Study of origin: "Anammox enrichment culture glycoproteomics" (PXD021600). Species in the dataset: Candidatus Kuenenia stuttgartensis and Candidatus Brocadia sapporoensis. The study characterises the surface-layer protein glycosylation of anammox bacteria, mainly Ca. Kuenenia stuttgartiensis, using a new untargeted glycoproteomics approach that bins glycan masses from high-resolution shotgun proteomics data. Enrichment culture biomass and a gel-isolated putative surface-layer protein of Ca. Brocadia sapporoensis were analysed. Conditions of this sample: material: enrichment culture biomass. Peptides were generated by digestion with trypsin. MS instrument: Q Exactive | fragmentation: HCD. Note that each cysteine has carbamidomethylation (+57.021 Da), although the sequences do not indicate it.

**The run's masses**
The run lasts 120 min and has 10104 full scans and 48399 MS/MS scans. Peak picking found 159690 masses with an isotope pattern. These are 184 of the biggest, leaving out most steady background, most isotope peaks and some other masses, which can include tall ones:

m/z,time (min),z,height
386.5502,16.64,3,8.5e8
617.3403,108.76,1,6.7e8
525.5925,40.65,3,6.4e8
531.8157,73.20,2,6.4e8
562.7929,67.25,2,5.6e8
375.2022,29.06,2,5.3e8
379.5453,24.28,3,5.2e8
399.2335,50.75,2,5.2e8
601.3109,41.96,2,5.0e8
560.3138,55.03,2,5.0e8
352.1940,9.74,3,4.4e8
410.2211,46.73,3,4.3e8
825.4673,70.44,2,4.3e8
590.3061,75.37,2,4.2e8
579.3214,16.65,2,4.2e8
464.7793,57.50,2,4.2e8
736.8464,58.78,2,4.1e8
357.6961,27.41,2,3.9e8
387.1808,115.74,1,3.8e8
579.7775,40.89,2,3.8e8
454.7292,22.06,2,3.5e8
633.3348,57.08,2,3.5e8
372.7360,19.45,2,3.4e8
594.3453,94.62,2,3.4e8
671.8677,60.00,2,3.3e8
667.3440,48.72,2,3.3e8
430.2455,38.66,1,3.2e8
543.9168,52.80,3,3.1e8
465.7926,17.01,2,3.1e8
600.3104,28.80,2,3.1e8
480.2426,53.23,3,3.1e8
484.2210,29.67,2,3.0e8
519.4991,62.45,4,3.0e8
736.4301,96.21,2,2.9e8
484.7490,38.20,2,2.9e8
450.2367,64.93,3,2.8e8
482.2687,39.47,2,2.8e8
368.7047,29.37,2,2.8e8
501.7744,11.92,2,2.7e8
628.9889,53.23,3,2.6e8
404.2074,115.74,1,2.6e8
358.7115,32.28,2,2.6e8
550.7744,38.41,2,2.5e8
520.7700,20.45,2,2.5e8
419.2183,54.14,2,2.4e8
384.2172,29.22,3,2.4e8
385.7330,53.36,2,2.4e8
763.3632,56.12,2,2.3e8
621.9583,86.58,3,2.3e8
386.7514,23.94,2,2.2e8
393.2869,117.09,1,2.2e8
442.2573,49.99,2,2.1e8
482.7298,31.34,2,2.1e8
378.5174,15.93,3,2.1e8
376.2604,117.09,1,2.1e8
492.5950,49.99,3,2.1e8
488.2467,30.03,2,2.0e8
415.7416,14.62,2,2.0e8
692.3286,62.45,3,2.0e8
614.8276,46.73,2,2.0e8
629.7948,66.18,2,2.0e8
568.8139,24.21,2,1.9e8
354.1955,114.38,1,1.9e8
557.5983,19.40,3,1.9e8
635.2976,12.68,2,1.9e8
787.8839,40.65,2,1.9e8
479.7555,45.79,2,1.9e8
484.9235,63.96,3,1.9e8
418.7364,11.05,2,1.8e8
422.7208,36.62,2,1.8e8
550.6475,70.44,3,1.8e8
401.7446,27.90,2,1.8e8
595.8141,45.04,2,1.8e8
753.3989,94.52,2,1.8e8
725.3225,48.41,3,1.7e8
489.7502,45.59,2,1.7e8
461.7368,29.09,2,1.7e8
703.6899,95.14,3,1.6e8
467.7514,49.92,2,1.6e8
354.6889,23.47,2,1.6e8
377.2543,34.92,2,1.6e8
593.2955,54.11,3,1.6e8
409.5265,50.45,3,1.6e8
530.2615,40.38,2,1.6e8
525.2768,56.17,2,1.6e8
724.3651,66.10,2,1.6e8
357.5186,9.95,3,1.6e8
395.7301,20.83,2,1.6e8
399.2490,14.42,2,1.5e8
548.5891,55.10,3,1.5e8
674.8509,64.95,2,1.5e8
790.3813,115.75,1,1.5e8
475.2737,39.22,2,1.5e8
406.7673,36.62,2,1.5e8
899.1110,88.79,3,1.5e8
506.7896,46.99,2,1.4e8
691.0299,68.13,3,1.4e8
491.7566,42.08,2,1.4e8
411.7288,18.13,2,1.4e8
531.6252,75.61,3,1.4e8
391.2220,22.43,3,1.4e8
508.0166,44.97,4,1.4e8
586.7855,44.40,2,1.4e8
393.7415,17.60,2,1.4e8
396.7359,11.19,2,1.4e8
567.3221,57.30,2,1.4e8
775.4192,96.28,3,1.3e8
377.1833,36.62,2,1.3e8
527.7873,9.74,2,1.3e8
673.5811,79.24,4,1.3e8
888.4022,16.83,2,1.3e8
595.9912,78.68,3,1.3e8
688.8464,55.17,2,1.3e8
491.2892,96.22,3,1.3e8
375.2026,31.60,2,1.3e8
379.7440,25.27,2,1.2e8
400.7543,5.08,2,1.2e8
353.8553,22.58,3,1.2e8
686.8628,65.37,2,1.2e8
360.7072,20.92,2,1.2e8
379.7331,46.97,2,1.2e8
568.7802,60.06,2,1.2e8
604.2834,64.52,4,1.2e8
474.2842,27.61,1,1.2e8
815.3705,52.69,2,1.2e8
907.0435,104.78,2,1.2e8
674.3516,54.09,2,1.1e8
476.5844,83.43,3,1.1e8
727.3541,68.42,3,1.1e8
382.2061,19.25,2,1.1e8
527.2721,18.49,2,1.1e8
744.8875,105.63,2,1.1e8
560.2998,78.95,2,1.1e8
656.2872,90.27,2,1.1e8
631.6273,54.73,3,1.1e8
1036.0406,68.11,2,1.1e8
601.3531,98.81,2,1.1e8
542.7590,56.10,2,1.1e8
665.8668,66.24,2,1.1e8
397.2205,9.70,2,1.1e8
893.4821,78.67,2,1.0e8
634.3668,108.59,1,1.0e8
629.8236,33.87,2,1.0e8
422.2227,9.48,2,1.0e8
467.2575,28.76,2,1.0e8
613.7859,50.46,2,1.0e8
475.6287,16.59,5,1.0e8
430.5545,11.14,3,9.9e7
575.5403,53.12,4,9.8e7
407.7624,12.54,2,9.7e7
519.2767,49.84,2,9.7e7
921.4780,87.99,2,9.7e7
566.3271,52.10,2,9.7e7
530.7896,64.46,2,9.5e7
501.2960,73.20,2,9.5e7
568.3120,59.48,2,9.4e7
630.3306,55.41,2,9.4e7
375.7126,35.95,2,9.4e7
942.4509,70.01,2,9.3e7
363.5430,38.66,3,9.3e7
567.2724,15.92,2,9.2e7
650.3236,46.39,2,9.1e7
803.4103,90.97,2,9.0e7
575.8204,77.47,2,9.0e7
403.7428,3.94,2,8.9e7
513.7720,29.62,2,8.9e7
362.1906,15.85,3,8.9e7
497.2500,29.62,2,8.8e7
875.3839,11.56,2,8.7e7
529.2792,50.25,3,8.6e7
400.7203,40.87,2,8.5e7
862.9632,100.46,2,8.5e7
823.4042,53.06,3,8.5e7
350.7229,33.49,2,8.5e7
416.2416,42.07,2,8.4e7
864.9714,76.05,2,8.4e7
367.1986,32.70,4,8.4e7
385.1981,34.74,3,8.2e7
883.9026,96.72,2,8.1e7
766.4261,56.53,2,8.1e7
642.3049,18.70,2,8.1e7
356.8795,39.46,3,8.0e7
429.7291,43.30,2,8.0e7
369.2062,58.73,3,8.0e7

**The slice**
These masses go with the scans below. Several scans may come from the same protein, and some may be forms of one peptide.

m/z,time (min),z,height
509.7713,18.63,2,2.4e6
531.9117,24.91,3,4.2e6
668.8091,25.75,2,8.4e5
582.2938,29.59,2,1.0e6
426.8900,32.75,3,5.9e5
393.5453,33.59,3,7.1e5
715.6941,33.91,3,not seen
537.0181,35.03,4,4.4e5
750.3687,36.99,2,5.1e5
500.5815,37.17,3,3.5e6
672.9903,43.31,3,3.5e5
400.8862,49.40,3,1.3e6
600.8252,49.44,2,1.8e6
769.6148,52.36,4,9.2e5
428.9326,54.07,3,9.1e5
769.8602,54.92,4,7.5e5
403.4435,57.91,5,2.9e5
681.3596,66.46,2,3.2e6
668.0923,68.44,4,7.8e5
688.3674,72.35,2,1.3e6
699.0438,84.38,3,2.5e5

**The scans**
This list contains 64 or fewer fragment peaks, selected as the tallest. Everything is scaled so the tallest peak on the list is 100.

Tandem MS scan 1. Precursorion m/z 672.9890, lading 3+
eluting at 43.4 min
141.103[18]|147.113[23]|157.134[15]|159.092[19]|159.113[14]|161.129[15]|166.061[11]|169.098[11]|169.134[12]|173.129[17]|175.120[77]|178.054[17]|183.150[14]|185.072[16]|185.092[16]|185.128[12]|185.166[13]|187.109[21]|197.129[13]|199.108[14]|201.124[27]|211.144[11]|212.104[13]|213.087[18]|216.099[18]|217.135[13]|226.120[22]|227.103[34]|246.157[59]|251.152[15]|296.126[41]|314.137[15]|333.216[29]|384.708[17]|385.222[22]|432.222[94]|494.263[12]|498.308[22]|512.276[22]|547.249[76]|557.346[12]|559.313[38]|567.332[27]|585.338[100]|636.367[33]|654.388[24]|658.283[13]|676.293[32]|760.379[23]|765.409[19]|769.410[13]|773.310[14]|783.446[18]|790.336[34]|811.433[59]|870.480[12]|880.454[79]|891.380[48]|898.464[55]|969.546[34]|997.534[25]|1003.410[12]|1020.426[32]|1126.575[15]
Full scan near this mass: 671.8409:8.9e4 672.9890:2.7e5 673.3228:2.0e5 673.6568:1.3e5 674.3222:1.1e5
Peaks accounted for:
m/z 175.120: y1
m/z 246.157: y2
m/z 432.222: y4
m/z 547.249: y5
m/z 676.293: y6
m/z 790.336: y7
m/z 891.380: y8
m/z 1020.426: y9
m/z 385.222: b3
m/z 498.308: b4
m/z 585.338: b5
m/z 811.433: b7
m/z 898.464: b8
m/z 997.534: b9
m/z 1126.575: b10
m/z 658.283: y6-H2O
m/z 773.310: y7-NH3
m/z 1003.410: y9-NH3
m/z 567.332: b5-H2O
m/z 880.454: b8-H2O
m/z 557.346: a5
m/z 969.546: a9
m/z 159.113: int. SV-CO
m/z 169.098: int. SV-H2O
m/z 173.129: int. IS-CO
m/z 185.092: int. SP
m/z 187.109: int. SV
m/z 199.108: int. PE-CO
m/z 201.124: int. IS
m/z 216.099: int. TN
m/z 227.103: int. PE
m/z 296.126: int. SPE-H2O
m/z 314.137: int. SPE
Call: RVEISPESVETNEN(deam)GEAR [0.99]
Protein: Exported protein (KsCSTR_07840, Q1PZG0, Kuenenia stuttgartiensis)

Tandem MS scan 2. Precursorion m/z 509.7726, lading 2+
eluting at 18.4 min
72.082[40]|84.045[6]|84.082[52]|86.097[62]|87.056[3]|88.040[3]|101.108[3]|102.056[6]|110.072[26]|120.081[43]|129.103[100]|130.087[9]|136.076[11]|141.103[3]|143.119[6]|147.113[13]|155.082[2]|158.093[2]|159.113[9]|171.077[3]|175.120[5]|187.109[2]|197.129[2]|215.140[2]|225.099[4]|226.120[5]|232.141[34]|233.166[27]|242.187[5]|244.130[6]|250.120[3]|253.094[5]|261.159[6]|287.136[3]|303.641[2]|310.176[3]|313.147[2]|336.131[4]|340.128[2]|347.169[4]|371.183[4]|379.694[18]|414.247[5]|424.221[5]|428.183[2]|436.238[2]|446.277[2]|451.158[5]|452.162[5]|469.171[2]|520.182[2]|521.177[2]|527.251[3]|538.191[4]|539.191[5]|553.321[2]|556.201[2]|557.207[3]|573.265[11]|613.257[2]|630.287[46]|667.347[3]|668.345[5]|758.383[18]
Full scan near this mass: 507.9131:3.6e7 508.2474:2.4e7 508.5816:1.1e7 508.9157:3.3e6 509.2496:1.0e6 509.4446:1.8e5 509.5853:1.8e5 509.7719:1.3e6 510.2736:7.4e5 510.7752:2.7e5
Peaks accounted for:
m/z 175.120: y1
m/z 232.141: y2
m/z 347.169: y3
m/z 573.265: y5
m/z 287.136: y5²⁺
m/z 630.287: y6
m/z 758.383: y7
m/z 379.694: y7²⁺
m/z 436.238: y8²⁺
m/z 261.159: b2
m/z 446.277: b4
m/z 158.093: y1-NH3
m/z 613.257: y6-NH3
m/z 371.183: y7-NH3²⁺
m/z 233.166: a2
m/z 155.082: int. GP
m/z 242.187: int. LK
m/z 84.045: Imm-E-H2O
m/z 84.082: Imm-K-NH3
m/z 86.097: Imm-L/I
m/z 88.040: Imm-D
m/z 101.108: Imm-K
m/z 102.056: Imm-E
m/z 120.081: Imm-F
Call: FLKGPEDGR [0.99]
Protein: Exported protein (KsCSTR_07840, Q1PZG0, Kuenenia stuttgartiensis)

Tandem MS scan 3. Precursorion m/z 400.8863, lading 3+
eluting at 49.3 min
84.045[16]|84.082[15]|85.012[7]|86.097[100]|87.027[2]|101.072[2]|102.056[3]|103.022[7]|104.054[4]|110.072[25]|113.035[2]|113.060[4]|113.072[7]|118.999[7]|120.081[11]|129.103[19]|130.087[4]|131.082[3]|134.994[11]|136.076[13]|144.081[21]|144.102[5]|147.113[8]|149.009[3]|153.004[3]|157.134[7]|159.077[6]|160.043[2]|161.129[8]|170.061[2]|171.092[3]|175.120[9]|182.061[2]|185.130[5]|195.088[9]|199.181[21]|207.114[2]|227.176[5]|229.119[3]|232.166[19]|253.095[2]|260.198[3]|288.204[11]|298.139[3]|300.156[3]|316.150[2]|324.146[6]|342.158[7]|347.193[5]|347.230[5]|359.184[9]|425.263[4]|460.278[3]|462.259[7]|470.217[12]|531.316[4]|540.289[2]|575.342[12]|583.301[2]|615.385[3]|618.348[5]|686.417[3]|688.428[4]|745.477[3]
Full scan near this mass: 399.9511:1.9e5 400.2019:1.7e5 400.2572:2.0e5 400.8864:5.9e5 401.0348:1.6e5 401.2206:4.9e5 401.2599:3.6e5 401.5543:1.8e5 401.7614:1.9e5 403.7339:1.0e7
Peaks accounted for: no assignments
Call: no peptide assigned

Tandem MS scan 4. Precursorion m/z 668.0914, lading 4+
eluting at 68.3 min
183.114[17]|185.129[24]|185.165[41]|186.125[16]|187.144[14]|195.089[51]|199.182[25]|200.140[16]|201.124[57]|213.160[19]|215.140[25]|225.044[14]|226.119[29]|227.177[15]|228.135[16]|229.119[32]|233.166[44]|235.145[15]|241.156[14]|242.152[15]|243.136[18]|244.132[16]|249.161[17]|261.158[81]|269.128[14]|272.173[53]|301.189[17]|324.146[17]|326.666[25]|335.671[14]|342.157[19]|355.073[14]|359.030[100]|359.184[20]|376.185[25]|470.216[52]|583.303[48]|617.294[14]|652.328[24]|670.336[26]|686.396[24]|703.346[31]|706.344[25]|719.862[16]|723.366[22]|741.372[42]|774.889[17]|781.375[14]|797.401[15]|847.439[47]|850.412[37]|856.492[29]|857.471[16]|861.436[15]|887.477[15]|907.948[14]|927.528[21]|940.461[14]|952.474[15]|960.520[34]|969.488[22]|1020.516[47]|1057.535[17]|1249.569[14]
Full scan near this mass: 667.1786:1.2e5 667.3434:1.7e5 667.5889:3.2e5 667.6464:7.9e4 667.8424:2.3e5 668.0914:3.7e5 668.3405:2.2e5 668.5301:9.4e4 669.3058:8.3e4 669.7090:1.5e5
Peaks accounted for:
m/z 261.158: y2
m/z 376.185: y3
m/z 703.346: y6
m/z 850.412: y7
m/z 1020.516: y9
m/z 195.089: b2
m/z 342.157: b3
m/z 470.216: b4
m/z 583.303: b5
m/z 670.336: b6
m/z 335.671: b6²⁺
m/z 741.372: b7
m/z 969.488: b9
m/z 774.889: b14²⁺
m/z 244.132: y2-NH3
m/z 324.146: b3-H2O
m/z 652.328: b6-H2O
m/z 326.666: b6-H2O²⁺
m/z 723.366: b7-H2O
Call: HGFQLSALDAKNEHVGLFNNVDNK picked at isotope +2 [0.95]
Protein: Exported protein (KsCSTR_07840, Q1PZG0, Kuenenia stuttgartiensis)

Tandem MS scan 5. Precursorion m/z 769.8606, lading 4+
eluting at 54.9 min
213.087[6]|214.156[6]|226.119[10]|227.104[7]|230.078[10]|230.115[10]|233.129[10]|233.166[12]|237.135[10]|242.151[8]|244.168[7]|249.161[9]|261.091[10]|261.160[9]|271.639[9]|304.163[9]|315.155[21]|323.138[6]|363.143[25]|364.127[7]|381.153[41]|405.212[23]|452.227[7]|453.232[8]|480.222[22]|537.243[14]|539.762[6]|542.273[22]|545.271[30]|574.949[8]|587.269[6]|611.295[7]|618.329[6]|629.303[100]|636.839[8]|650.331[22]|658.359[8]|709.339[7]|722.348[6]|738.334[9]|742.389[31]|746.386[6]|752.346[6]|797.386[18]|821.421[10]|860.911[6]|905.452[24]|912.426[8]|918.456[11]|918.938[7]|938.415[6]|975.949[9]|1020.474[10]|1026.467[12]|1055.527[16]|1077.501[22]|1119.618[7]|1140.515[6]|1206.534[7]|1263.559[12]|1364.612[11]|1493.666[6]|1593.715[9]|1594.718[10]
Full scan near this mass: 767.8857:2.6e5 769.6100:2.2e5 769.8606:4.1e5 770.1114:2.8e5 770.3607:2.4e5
Peaks accounted for:
m/z 304.163: y2
m/z 405.212: y3
m/z 542.273: y4
m/z 271.639: y4²⁺
m/z 629.303: y5
m/z 315.155: y5²⁺
m/z 742.389: y6
m/z 905.452: y7
m/z 453.232: y7²⁺
m/z 1020.474: y8
m/z 1077.501: y9
m/z 1206.534: y10
m/z 1263.559: y11
m/z 1364.612: y12
m/z 1593.715: y14
m/z 975.949: y17²⁺
m/z 381.153: b3
m/z 480.222: b4
m/z 537.243: b5
m/z 650.331: b6
m/z 912.426: b8
m/z 1026.467: b9
m/z 611.295: y5-H2O
m/z 738.334: y13-NH3²⁺
m/z 363.143: b3-H2O
m/z 364.127: b3-NH3
m/z 452.227: a4
m/z 230.078: int. N(deam)N
m/z 230.115: int. TQ
m/z 233.166: int. LF-CO
m/z 237.135: int. HV
m/z 261.160: int. LF
m/z 1594.718: y14 isotope
Call: NEHVGLFN(deam)NVDNKTQTGEGDYISHTER picked at isotope +1 [0.80] or NEHVGLFNN(deam)VDNKTQTGEGDYISHTER picked at isotope +1 [0.10]
Protein: Exported protein (KsCSTR_07840, Q1PZG0, Kuenenia stuttgartiensis)

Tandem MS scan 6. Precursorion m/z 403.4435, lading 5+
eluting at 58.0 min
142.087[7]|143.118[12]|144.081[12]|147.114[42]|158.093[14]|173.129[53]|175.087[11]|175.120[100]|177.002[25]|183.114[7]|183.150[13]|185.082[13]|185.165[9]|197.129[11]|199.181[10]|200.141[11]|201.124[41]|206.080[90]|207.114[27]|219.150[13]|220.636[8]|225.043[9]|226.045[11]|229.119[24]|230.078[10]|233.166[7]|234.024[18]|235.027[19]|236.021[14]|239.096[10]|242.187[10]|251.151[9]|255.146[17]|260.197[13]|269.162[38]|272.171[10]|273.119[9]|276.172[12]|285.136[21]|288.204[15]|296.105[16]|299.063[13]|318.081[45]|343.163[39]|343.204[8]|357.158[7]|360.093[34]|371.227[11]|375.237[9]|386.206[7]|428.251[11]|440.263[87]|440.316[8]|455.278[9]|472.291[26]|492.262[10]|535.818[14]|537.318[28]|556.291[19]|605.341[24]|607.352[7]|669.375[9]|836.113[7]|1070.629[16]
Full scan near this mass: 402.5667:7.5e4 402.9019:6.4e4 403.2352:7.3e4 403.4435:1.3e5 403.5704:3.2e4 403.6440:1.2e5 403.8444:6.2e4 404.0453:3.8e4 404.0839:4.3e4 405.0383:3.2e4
Peaks accounted for:
m/z 147.114: y1
m/z 1070.629: y9
m/z 535.818: y9²⁺
m/z 229.119: b2
m/z 343.163: b3
m/z 472.291: b8²⁺
m/z 201.124: a2
Call: IDNIIVFKPLNKDDLKK [0.90]
Protein: Chaperone protein ClpB (clpC, Q1Q1E8, Kuenenia stuttgartiensis)
Likely also present: FHLTGIPPAPR, 3+, precursor 402.57. Ions: y1 175.120, y2 272.171, b2 285.136, y4 440.263, y5 537.318, b5 556.291, b6 669.375

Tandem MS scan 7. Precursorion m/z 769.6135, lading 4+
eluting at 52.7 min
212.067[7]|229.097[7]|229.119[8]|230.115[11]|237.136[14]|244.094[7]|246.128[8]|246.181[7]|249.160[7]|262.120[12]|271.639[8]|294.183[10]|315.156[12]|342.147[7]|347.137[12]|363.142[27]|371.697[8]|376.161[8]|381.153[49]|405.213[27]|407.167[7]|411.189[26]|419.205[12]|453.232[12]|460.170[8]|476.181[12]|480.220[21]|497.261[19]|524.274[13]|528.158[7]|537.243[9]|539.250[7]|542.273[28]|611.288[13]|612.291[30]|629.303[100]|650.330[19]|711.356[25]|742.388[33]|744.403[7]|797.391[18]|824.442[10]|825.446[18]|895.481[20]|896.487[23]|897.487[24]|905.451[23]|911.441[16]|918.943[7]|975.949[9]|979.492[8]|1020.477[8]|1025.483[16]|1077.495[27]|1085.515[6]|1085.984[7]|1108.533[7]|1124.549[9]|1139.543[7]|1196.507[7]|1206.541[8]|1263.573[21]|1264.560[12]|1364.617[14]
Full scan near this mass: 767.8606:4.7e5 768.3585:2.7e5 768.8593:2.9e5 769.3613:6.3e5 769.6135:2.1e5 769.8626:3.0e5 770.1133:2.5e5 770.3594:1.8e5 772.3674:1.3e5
Peaks accounted for:
m/z 405.213: y3
m/z 542.273: y4
m/z 271.639: y4²⁺
m/z 629.303: y5
m/z 315.156: y5²⁺
m/z 742.388: y6
m/z 371.697: y6²⁺
m/z 905.451: y7
m/z 453.232: y7²⁺
m/z 1020.477: y8
m/z 1077.495: y9
m/z 539.250: y9²⁺
m/z 1206.541: y10
m/z 1263.573: y11
m/z 1364.617: y12
m/z 975.949: y17²⁺
m/z 244.094: b2
m/z 381.153: b3
m/z 480.220: b4
m/z 537.243: b5
m/z 650.330: b6
m/z 797.391: b7
m/z 911.441: b8
m/z 1025.483: b9
m/z 1124.549: b10
m/z 1085.515: b20²⁺
m/z 611.288: y5-H2O
m/z 363.142: b3-H2O
m/z 230.115: int. TQ
m/z 237.136: int. HV
m/z 262.120: int. FN
m/z 376.161: int. FNN
m/z 612.291: y5-H2O isotope
Call: NEHVGLFNNVDNKTQTGEGDYISHTER picked at isotope +1 [0.95]
Protein: Exported protein (KsCSTR_07840, Q1PZG0, Kuenenia stuttgartiensis)

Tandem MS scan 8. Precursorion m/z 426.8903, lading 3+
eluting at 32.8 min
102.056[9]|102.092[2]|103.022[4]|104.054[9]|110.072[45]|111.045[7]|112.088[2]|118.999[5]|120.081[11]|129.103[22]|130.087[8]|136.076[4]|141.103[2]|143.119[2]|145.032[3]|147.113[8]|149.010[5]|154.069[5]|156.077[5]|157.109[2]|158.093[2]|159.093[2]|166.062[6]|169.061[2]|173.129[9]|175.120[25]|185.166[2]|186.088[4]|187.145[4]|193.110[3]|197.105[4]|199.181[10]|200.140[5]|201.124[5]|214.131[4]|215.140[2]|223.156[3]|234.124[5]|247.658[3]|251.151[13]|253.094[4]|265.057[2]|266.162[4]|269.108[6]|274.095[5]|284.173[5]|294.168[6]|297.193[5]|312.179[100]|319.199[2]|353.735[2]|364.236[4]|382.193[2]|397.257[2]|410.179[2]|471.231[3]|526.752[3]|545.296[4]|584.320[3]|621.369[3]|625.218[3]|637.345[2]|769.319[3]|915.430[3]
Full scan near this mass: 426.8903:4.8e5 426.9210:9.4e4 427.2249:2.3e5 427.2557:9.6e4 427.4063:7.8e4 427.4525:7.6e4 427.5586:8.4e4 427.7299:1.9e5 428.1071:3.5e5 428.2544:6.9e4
Peaks accounted for:
m/z 147.113: y1
m/z 284.173: y2
m/z 397.257: y3
m/z 915.430: y7
m/z 526.752: y8²⁺
m/z 364.236: b3
m/z 129.103: y1-H2O
m/z 130.087: y1-NH3
m/z 266.162: y2-H2O
m/z 199.181: a2
m/z 382.193: int. LHM
m/z 102.056: Imm-E
m/z 104.054: Imm-M
m/z 110.072: Imm-H
Call: LLHMEEELHK [0.99]
Protein: Chaperone protein ClpB (clpC, Q1Q1E8, Kuenenia stuttgartiensis)

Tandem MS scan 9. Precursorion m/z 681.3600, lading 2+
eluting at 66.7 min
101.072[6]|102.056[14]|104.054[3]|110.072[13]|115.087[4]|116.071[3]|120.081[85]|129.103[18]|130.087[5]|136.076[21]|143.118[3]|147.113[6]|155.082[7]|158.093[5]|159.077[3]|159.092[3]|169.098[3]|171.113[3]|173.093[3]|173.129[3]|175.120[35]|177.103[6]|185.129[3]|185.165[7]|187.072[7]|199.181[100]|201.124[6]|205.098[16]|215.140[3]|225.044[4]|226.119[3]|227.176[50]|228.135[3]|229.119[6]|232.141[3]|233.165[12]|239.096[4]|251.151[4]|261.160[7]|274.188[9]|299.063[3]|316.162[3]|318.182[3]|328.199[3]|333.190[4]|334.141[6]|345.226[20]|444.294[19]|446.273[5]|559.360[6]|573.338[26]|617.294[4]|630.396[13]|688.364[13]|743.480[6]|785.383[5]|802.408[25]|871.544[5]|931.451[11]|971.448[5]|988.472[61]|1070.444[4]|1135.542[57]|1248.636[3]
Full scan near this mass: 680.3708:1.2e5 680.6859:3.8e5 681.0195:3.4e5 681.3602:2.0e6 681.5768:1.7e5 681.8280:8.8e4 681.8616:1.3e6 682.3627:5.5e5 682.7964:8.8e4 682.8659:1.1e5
Peaks accounted for:
m/z 175.120: y1
m/z 274.188: y2
m/z 345.226: y3
m/z 444.294: y4
m/z 573.338: y5
m/z 688.364: y6
m/z 802.408: y7
m/z 931.451: y8
m/z 988.472: y9
m/z 1135.542: y10
m/z 1248.636: y11
m/z 227.176: b2
m/z 158.093: y1-NH3
m/z 328.199: y3-NH3
m/z 785.383: y7-NH3
m/z 971.448: y9-NH3
m/z 199.181: a2
m/z 143.118: int. VA-CO
m/z 159.077: int. GE-CO
m/z 171.113: int. VA
m/z 177.103: int. FG-CO
m/z 187.072: int. GE
m/z 201.124: int. EV-CO
m/z 205.098: int. FG
m/z 229.119: int. EV
m/z 233.165: int. LF-CO
m/z 261.160: int. LF
m/z 318.182: int. LFG
m/z 334.141: int. FGE
m/z 102.056: Imm-E
m/z 120.081: Imm-F
Call: LLFGENDEVAVR [0.99]
Protein: Exported protein (KsCSTR_07840, Q1PZG0, Kuenenia stuttgartiensis)

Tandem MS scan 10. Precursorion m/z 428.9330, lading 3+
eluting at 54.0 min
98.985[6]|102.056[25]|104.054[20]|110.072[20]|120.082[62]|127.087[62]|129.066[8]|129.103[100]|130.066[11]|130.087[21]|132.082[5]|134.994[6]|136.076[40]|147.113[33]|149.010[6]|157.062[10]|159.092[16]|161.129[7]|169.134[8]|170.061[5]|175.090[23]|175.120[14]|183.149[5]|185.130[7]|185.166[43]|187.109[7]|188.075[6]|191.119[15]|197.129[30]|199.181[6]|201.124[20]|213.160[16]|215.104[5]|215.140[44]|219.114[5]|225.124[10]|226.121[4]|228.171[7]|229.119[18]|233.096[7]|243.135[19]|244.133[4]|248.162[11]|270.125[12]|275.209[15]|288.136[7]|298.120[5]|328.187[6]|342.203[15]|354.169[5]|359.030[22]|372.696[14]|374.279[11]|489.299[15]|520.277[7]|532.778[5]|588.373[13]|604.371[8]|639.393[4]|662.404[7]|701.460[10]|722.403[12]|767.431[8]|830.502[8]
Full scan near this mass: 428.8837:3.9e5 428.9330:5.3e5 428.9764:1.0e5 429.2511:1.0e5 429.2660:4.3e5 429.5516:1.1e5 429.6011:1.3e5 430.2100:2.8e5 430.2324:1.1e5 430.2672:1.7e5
Peaks accounted for:
m/z 147.113: y1
m/z 275.209: y2
m/z 374.279: y3
m/z 588.373: y5
m/z 701.460: y6
m/z 830.502: y7
m/z 213.160: b2
m/z 342.203: b3
m/z 129.103: y1-H2O
m/z 130.087: y1-NH3
m/z 185.166: a2
m/z 102.056: Imm-E
Call: IVEIELVDVKK [0.99]
Protein: Chaperone protein ClpB (clpC, Q1Q1E8, Kuenenia stuttgartiensis)

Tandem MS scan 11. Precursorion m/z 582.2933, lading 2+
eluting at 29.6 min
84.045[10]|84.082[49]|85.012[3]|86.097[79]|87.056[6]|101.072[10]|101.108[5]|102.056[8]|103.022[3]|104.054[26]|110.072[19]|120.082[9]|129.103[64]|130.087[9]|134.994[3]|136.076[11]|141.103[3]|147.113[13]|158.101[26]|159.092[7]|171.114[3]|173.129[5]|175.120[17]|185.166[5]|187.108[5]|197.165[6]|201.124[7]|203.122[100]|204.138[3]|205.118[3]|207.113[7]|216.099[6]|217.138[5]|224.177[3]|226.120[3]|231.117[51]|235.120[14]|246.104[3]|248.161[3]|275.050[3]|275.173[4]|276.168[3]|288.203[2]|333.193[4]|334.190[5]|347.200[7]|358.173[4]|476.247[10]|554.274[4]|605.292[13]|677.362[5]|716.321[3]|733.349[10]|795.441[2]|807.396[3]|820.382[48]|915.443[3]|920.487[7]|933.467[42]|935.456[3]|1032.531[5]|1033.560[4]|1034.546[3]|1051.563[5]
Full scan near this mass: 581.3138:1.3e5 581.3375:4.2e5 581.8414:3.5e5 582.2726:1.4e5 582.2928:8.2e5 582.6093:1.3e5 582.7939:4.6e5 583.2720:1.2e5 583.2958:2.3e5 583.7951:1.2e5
Peaks accounted for:
m/z 175.120: y1
m/z 276.168: y2
m/z 476.247: y4
m/z 605.292: y5
m/z 733.349: y6
m/z 820.382: y7
m/z 933.467: y8
m/z 1032.531: y9
m/z 231.117: b2
m/z 716.321: y6-NH3
m/z 358.173: y6-H2O²⁺
m/z 203.122: a2
m/z 173.129: int. IS-CO
m/z 201.124: int. IS
m/z 216.099: int. SQ
m/z 84.045: Imm-E-H2O
m/z 86.097: Imm-L/I
m/z 101.072: Imm-Q
m/z 102.056: Imm-E
m/z 104.054: Imm-M
Call: MVISQEEATR [0.99]
Protein: Chaperone protein ClpB (clpC, Q1Q1E8, Kuenenia stuttgartiensis)

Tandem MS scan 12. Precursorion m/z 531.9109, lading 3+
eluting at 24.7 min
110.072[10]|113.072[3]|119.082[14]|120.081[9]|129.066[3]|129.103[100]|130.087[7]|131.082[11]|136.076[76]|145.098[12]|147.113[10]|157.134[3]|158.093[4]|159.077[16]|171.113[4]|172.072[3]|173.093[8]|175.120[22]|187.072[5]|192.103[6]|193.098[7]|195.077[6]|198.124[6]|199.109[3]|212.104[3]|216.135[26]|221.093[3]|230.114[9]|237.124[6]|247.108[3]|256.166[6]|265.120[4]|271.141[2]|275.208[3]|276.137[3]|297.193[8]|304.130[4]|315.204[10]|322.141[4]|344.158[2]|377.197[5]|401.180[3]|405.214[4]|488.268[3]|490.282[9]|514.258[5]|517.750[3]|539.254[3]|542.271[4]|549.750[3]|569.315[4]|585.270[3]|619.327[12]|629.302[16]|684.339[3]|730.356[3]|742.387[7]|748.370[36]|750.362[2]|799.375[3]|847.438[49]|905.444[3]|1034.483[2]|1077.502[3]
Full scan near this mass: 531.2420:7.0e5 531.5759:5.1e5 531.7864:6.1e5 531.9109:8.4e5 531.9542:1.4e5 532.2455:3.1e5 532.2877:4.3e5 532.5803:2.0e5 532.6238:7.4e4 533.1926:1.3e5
Peaks accounted for:
m/z 175.120: y1
m/z 405.214: y3
m/z 542.271: y4
m/z 629.302: y5
m/z 742.387: y6
m/z 905.444: y7
m/z 1077.502: y9
m/z 539.254: y9²⁺
m/z 230.114: b2
m/z 158.093: y1-NH3
m/z 212.104: b2-H2O
m/z 110.072: Imm-H
m/z 136.076: Imm-Y
Call: TQTGEGDYISHTER [0.99]
Protein: Exported protein (KsCSTR_07840, Q1PZG0, Kuenenia stuttgartiensis)

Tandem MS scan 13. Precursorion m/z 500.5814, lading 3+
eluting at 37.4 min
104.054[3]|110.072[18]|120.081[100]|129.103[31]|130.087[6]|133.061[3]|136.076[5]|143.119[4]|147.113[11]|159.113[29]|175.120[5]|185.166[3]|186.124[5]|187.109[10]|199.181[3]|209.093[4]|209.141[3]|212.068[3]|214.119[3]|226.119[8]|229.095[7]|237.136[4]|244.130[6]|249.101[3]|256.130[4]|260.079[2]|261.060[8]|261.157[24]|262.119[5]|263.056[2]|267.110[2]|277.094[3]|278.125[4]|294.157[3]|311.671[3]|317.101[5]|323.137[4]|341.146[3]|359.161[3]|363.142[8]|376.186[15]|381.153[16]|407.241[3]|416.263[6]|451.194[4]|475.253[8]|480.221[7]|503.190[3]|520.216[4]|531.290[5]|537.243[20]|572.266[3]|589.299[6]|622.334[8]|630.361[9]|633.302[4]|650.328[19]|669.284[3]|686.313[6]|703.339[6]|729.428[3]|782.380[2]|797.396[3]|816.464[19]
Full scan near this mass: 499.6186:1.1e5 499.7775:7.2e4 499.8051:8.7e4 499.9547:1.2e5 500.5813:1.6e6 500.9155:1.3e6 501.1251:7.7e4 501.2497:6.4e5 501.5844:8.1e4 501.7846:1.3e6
Peaks accounted for:
m/z 147.113: y1
m/z 261.157: y2
m/z 376.186: y3
m/z 475.253: y4
m/z 589.299: y5
m/z 703.339: y6
m/z 381.153: b3
m/z 480.221: b4
m/z 537.243: b5
m/z 650.328: b6
m/z 797.396: b7
m/z 129.103: y1-H2O
m/z 130.087: y1-NH3
m/z 244.130: y2-NH3
m/z 359.161: y3-NH3
m/z 572.266: y5-NH3
m/z 686.313: y6-NH3
m/z 363.142: b3-H2O
m/z 520.216: b5-NH3
m/z 633.302: b6-NH3
m/z 622.334: a6
m/z 186.124: int. NV-CO
m/z 209.141: int. HV-CO
m/z 214.119: int. NV
m/z 229.095: int. NN
m/z 237.136: int. HV
m/z 249.101: int. EH-H2O
m/z 262.119: int. FN
m/z 267.110: int. EH
m/z 294.157: int. HVG
m/z 407.241: int. HVGL
m/z 110.072: Imm-H
m/z 120.081: Imm-F
Call: NEHVGLFNNVDNK [0.99]
Protein: Exported protein (KsCSTR_07840, Q1PZG0, Kuenenia stuttgartiensis)

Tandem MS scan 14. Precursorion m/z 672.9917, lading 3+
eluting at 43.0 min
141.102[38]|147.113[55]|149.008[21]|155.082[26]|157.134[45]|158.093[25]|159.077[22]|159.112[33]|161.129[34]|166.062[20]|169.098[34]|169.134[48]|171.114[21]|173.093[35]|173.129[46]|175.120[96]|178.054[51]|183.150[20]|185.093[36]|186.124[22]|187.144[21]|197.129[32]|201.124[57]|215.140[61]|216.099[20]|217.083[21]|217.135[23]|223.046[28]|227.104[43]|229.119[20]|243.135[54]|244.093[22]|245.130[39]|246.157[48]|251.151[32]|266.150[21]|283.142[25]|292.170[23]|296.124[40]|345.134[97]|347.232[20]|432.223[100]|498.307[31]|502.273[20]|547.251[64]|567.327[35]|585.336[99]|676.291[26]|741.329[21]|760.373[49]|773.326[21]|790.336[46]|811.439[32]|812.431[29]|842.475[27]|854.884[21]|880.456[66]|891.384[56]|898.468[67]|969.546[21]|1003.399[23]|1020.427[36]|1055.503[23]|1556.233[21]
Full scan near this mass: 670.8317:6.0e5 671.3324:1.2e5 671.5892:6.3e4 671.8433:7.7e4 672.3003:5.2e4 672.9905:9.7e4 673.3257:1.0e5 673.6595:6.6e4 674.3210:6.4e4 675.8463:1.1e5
The same precursor as scan 1 and at about the same time. Shared peaks include that scan's y1, y2, y4, y5, y6, y7, y8 and y9.
Peaks accounted for:
m/z 175.120: y1
m/z 246.157: y2
m/z 432.223: y4
m/z 547.251: y5
m/z 676.291: y6
m/z 790.336: y7
m/z 891.384: y8
m/z 1020.427: y9
m/z 498.307: b4
m/z 585.336: b5
m/z 811.439: b7
m/z 898.468: b8
m/z 158.093: y1-NH3
m/z 1003.399: y9-NH3
m/z 567.327: b5-H2O
m/z 880.456: b8-H2O
Call: RVEISPESVETNEN(deam)GEAR [0.99]
Protein: Exported protein (KsCSTR_07840, Q1PZG0, Kuenenia stuttgartiensis)

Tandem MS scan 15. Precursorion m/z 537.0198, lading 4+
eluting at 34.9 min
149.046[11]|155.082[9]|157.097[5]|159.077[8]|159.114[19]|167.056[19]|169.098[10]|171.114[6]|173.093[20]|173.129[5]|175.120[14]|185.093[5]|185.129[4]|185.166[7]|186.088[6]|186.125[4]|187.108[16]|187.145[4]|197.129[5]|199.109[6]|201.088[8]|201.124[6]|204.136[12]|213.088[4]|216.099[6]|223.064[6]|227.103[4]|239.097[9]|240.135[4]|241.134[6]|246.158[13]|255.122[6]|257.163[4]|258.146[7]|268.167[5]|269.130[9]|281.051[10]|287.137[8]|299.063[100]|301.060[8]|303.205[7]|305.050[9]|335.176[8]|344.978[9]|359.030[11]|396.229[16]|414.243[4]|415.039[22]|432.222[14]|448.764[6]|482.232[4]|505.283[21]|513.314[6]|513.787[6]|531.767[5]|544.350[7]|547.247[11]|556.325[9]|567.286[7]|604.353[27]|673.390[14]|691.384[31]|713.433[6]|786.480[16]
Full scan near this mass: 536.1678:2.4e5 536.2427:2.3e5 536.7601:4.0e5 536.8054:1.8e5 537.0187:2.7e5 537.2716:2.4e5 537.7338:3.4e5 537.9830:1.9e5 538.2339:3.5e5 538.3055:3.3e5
Against scan 14, this peptide measures about 128.10 Da heavier. Recurring here: scan 14's y1, y2, y4 and y5. Shifted by that mass: scan 14's b5 to 713.433 (b6 here).
Peaks accounted for:
m/z 175.120: y1
m/z 246.158: y2
m/z 432.222: y4
m/z 547.247: y5
m/z 513.314: b4
m/z 257.163: b4²⁺
m/z 713.433: b6
m/z 513.787: b9²⁺
Call: KRVEISPESVETNEN(deam)GEAR [0.80]
Protein: Exported protein (KsCSTR_07840, Q1PZG0, Kuenenia stuttgartiensis), if the peptide is right

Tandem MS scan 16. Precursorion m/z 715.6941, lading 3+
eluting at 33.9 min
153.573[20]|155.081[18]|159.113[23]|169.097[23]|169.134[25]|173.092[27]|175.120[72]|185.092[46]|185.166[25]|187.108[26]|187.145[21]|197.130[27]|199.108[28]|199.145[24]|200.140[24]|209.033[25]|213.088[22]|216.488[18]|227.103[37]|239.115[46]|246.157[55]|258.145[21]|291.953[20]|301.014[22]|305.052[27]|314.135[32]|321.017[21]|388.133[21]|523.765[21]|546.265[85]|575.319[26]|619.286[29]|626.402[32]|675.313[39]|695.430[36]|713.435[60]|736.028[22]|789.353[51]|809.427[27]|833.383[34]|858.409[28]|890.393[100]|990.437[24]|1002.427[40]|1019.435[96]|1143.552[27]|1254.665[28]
Peaks accounted for:
m/z 175.120: y1
m/z 246.157: y2
m/z 546.265: y5
m/z 675.313: y6
m/z 789.353: y7
m/z 890.393: y8
m/z 1019.435: y9
m/z 626.402: b5
m/z 713.435: b6
m/z 1254.665: b11
m/z 1002.427: y9-NH3
m/z 695.430: b6-H2O
m/z 159.113: int. SV-CO
m/z 169.097: int. SV-H2O
m/z 185.092: int. SP
m/z 187.108: int. SV
m/z 199.108: int. PE-CO
m/z 227.103: int. PE
m/z 314.135: int. SPE
Call: KRVEISPESVETNENGEAR picked at isotope +1 [0.99]
Protein: Exported protein (KsCSTR_07840, Q1PZG0, Kuenenia stuttgartiensis)

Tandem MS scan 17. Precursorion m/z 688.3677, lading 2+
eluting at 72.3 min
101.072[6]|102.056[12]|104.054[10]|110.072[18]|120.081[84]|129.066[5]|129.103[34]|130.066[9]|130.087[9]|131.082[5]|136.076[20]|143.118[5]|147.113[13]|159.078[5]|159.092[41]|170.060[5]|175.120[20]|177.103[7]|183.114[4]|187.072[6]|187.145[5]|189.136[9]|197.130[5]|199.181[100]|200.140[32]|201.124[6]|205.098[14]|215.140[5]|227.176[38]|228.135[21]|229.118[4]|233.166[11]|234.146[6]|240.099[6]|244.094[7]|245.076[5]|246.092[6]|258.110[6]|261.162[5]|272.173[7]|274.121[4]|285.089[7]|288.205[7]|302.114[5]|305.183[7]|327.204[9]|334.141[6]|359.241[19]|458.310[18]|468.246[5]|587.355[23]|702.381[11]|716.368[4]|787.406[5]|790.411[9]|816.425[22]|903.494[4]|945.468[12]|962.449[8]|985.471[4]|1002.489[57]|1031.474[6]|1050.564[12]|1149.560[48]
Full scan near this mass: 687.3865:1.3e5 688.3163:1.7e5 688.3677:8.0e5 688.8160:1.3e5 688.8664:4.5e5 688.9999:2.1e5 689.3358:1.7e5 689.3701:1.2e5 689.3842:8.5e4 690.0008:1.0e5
Compared with scan 9, the neutral mass is about 14.02 Da heavier. Recurring here: that scan's b2. Moved by the same mass: scan 9's y1 to 189.136, y2 to 288.205, y3 to 359.241, y4 to 458.310, y5 to 587.355.
Peaks accounted for:
m/z 189.136: y1
m/z 288.205: y2
m/z 359.241: y3
m/z 458.310: y4
m/z 587.355: y5
m/z 702.381: y6
m/z 816.425: y7
m/z 945.468: y8
m/z 1002.489: y9
m/z 1149.560: y10
m/z 227.176: b2
m/z 985.471: y9-NH3
m/z 199.181: a2
m/z 159.078: int. GE-CO
m/z 177.103: int. FG-CO
m/z 187.072: int. GE
m/z 201.124: int. EV-CO
m/z 205.098: int. FG
m/z 229.118: int. EV
m/z 233.166: int. LF-CO
m/z 244.094: int. EN
m/z 245.076: int. DE
m/z 261.162: int. LF
m/z 334.141: int. FGE
m/z 102.056: Imm-E
m/z 120.081: Imm-F
Call: LLFGENDEVAVR(me) [0.85]
Protein: Exported protein (KsCSTR_07840, Q1PZG0, Kuenenia stuttgartiensis)

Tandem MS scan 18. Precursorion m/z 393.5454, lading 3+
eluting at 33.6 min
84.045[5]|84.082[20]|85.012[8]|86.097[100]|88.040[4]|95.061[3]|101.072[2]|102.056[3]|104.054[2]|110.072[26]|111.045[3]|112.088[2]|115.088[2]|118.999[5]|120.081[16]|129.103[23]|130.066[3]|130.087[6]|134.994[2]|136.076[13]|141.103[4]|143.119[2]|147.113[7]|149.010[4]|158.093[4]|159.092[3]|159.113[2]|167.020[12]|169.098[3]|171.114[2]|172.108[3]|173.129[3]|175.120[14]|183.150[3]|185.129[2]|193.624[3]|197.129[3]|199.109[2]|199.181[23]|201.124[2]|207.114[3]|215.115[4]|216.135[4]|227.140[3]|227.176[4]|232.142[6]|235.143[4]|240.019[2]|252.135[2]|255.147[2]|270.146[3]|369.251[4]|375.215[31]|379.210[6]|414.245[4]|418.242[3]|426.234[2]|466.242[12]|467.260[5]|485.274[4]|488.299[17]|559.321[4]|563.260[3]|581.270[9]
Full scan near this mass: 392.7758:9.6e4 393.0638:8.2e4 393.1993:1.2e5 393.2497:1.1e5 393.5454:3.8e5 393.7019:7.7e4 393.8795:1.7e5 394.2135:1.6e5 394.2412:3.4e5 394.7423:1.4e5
Peaks accounted for:
m/z 175.120: y1
m/z 232.142: y2
m/z 379.210: y3
m/z 466.242: y4
m/z 581.270: y5
m/z 216.135: b2
m/z 159.092: b3²⁺
m/z 485.274: b5
m/z 158.093: y1-NH3
m/z 215.115: y2-NH3
m/z 563.260: y5-H2O
m/z 199.109: b2-NH3
m/z 467.260: b5-H2O
m/z 252.135: int. TPA-H2O
m/z 270.146: int. TPA
m/z 84.082: Imm-K-NH3
m/z 86.097: Imm-L/I
m/z 88.040: Imm-D
m/z 112.088: Imm-R-NH3
m/z 120.081: Imm-F
Call: SKTPALDSFGR [0.99]
Protein: Chaperone protein ClpB (clpC, Q1Q1E8, Kuenenia stuttgartiensis)

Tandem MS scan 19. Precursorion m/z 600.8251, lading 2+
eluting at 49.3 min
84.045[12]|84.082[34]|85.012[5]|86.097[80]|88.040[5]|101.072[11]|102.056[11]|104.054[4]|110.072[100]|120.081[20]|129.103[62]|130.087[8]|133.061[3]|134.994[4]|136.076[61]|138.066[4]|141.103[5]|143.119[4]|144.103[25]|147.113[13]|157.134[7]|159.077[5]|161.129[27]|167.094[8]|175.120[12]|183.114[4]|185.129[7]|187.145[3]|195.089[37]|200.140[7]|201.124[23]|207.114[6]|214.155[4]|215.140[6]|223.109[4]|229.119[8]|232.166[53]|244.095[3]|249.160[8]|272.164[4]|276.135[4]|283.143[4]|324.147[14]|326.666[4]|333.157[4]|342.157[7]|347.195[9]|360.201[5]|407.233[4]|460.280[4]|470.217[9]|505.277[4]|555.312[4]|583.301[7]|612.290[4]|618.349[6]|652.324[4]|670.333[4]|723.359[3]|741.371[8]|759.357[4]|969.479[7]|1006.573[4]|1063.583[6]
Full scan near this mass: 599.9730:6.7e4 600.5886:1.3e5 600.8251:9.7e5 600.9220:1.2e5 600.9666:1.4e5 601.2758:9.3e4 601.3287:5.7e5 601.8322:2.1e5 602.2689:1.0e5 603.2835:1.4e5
Peaks accounted for: no assignments
Call: unassigned

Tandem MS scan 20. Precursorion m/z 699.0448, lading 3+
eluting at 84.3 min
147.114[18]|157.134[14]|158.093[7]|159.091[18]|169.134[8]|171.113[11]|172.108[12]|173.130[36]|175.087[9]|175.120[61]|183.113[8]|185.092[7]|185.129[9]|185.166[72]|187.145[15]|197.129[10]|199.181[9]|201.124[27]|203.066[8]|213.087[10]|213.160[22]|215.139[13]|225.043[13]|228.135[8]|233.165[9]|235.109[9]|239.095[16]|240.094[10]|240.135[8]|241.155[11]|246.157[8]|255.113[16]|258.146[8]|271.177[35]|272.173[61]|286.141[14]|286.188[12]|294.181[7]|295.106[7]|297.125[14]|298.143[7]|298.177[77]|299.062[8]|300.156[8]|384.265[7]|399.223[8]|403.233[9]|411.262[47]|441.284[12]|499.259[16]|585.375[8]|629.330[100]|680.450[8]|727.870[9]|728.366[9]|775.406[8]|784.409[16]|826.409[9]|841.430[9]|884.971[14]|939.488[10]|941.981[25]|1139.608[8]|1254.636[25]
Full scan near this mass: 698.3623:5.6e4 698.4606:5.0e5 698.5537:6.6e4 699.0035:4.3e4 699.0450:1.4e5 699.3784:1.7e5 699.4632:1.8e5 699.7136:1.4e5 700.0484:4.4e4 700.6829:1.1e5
Peaks accounted for:
m/z 175.120: y1
m/z 403.233: y3
m/z 629.330: y5
m/z 499.259: y8²⁺
m/z 727.870: y12²⁺
m/z 784.409: y13²⁺
m/z 941.981: y16²⁺
m/z 213.160: b2
m/z 158.093: y1-NH3
m/z 775.406: y13-H2O²⁺
m/z 185.166: a2
m/z 728.366: y12²⁺ isotope
Call: LVDSILTQLDRPDPEIDR [0.45] or LVDSLLTQLDRPDPEIDR [0.45]
These differ only by I and L, which have the same mass.
Protein: Addiction module component (KsCSTR_29870, Q1Q5M6, Kuenenia stuttgartiensis)

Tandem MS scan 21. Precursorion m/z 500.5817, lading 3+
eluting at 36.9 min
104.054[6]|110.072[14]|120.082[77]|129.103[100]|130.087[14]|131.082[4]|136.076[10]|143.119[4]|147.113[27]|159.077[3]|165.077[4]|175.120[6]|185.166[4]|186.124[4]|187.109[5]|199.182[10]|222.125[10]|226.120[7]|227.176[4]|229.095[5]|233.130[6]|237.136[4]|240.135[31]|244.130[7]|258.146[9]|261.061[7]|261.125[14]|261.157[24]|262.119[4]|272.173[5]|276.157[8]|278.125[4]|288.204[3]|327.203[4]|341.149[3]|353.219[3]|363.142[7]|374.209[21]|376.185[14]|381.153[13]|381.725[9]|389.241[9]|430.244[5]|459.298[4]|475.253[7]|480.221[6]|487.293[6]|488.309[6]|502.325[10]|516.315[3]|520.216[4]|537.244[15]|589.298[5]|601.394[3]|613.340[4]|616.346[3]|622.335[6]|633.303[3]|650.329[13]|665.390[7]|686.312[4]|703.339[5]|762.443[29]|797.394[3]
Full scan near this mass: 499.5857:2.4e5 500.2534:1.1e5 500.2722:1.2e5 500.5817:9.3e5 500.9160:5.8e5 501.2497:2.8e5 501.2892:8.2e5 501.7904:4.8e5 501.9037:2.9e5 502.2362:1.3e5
The same precursor as scan 13 and at about the same time. Shared peaks include that scan's b6, b7, y1, y2, y3, y4, y5 and y6.
Peaks accounted for:
m/z 147.113: y1
m/z 261.157: y2
m/z 131.082: y2²⁺
m/z 376.185: y3
m/z 475.253: y4
m/z 589.298: y5
m/z 703.339: y6
m/z 381.153: b3
m/z 480.221: b4
m/z 537.244: b5
m/z 650.329: b6
m/z 797.394: b7
m/z 129.103: y1-H2O
m/z 130.087: y1-NH3
m/z 244.130: y2-NH3
m/z 686.312: y6-NH3
m/z 363.142: b3-H2O
m/z 520.216: b5-NH3
m/z 633.303: b6-NH3
m/z 622.335: a6
m/z 110.072: Imm-H
m/z 120.082: Imm-F
Call: NEHVGLFNNVDNK [0.99]
Protein: Exported protein (KsCSTR_07840, Q1PZG0, Kuenenia stuttgartiensis)

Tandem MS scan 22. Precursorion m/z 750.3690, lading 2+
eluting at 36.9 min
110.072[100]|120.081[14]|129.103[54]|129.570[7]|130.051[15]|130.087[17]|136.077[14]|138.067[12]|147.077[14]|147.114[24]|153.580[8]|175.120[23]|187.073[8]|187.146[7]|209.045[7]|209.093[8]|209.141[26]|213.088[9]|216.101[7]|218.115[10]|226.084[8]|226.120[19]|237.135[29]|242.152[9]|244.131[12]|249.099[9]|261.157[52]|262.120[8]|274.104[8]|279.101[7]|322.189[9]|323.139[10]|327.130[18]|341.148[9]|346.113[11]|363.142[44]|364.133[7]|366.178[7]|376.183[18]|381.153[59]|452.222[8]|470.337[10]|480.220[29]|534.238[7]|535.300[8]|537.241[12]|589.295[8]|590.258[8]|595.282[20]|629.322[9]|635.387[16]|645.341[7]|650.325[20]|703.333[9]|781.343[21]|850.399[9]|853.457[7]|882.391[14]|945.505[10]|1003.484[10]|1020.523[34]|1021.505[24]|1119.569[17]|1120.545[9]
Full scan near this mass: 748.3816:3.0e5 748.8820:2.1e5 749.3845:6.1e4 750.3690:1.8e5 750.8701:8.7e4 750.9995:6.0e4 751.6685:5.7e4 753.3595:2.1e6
The same neutral mass as scan 21, in a different charge state and at about the same time. The peaks in common include scan 21's b4, b5, b6, y1, y2, y3, y5 and y6.
Peaks accounted for:
m/z 147.114: y1
m/z 261.157: y2
m/z 376.183: y3
m/z 589.295: y5
m/z 703.333: y6
m/z 850.399: y7
m/z 1020.523: y9
m/z 1119.569: y10
m/z 381.153: b3
m/z 480.220: b4
m/z 537.241: b5
m/z 650.325: b6
m/z 129.103: y1-H2O
m/z 130.087: y1-NH3
m/z 244.131: y2-NH3
m/z 1003.484: y9-NH3
m/z 226.084: b2-H2O
m/z 363.142: b3-H2O
m/z 216.101: a2
m/z 209.141: int. HV-CO
m/z 237.135: int. HV
m/z 262.120: int. FN
m/z 366.178: int. EHV
m/z 110.072: Imm-H
m/z 120.081: Imm-F
Call: NEHVGLFNNVDNK [0.99]
Protein: Exported protein (KsCSTR_07840, Q1PZG0, Kuenenia stuttgartiensis)

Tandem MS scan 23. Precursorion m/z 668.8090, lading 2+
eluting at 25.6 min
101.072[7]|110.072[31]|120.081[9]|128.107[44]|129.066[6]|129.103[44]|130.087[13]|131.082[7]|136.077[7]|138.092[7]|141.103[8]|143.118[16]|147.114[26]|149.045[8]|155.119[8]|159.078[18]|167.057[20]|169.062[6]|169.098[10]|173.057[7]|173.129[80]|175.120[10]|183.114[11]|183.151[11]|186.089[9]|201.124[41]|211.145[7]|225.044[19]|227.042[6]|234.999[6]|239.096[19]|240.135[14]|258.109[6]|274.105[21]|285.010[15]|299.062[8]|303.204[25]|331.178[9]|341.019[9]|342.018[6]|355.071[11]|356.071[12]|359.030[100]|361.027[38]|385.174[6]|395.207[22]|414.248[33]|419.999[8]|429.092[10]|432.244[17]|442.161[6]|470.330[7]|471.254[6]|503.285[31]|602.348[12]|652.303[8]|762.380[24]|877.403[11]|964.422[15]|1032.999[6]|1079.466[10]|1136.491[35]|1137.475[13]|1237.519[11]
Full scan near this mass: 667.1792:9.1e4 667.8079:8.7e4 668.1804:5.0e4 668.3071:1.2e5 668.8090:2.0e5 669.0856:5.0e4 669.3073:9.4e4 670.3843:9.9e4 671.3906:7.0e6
Peaks accounted for:
m/z 147.114: y1
m/z 303.204: y3
m/z 432.244: y4
m/z 503.285: y5
m/z 602.348: y6
m/z 762.380: y7
m/z 877.403: y8
m/z 964.422: y9
m/z 1079.466: y10
m/z 1136.491: y11
m/z 1237.519: y12
m/z 201.124: b2
m/z 129.103: y1-H2O
m/z 130.087: y1-NH3
m/z 183.114: b2-H2O
m/z 240.135: b3-H2O
m/z 173.129: a2
m/z 258.109: int. AEG
m/z 274.105: int. TGD
Call: VTGDSDCVAEGVK [0.99]
Protein: Exported protein (KsCSTR_07840, Q1PZG0, Kuenenia stuttgartiensis)

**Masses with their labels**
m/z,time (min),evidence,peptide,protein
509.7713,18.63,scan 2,FLKGPEDGR,Exported protein (Q1PZG0)
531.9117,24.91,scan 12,TQTGEGDYISHTER,Exported protein (Q1PZG0)
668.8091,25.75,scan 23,VTGDSDCVAEGVK,Exported protein (Q1PZG0)
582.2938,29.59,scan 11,MVISQEEATR,clpC
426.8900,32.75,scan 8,LLHMEEELHK,clpC
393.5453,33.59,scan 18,SKTPALDSFGR,clpC
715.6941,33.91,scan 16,KRVEISPESVETNENGEAR picked at isotope +1,Exported protein (Q1PZG0)
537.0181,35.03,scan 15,KRVEISPESVETNEN(deam)GEAR (uncertain),"Exported protein (Q1PZG0), if the peptide is right"
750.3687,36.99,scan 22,NEHVGLFNNVDNK,Exported protein (Q1PZG0)
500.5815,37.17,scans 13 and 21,NEHVGLFNNVDNK,Exported protein (Q1PZG0)
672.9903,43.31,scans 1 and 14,RVEISPESVETNEN(deam)GEAR,Exported protein (Q1PZG0)
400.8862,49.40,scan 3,no label,-
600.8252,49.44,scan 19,no label,-
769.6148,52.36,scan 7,NEHVGLFNNVDNKTQTGEGDYISHTER picked at isotope +1,Exported protein (Q1PZG0)
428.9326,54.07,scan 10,IVEIELVDVKK,clpC
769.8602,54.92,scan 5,NEHVGLFN(deam)NVDNKTQTGEGDYISHTER picked at isotope +1 (uncertain),Exported protein (Q1PZG0)
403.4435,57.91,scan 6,IDNIIVFKPLNKDDLKK,clpC
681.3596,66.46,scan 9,LLFGENDEVAVR,Exported protein (Q1PZG0)
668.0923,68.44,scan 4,HGFQLSALDAKNEHVGLFNNVDNK picked at isotope +2,Exported protein (Q1PZG0)
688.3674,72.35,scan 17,LLFGENDEVAVR(me),Exported protein (Q1PZG0)
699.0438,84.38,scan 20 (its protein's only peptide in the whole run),LVDSILTQLDRPDPEIDR (I or L uncertain),Addiction module component (Q1Q5M6) (rests on one peptide)

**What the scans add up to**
- Scans 1, 2, 4, 5, 7, 9, 12, 13, 14, 16, 17, 21, 22 and 23: 9 peptides of Exported protein (KsCSTR_07840, Q1PZG0, Kuenenia stuttgartiensis). These scans cover residues 28-36, 93-130, 203-227 and 238-256 of its 293 residues. Scan 15 may belong here too.
- Scans 6, 8, 10, 11 and 18: 5 peptides of Chaperone protein ClpB (clpC, Q1Q1E8, Kuenenia stuttgartiensis). These scans cover residues 163-173, 504-523 and 710-737 of its 826 residues.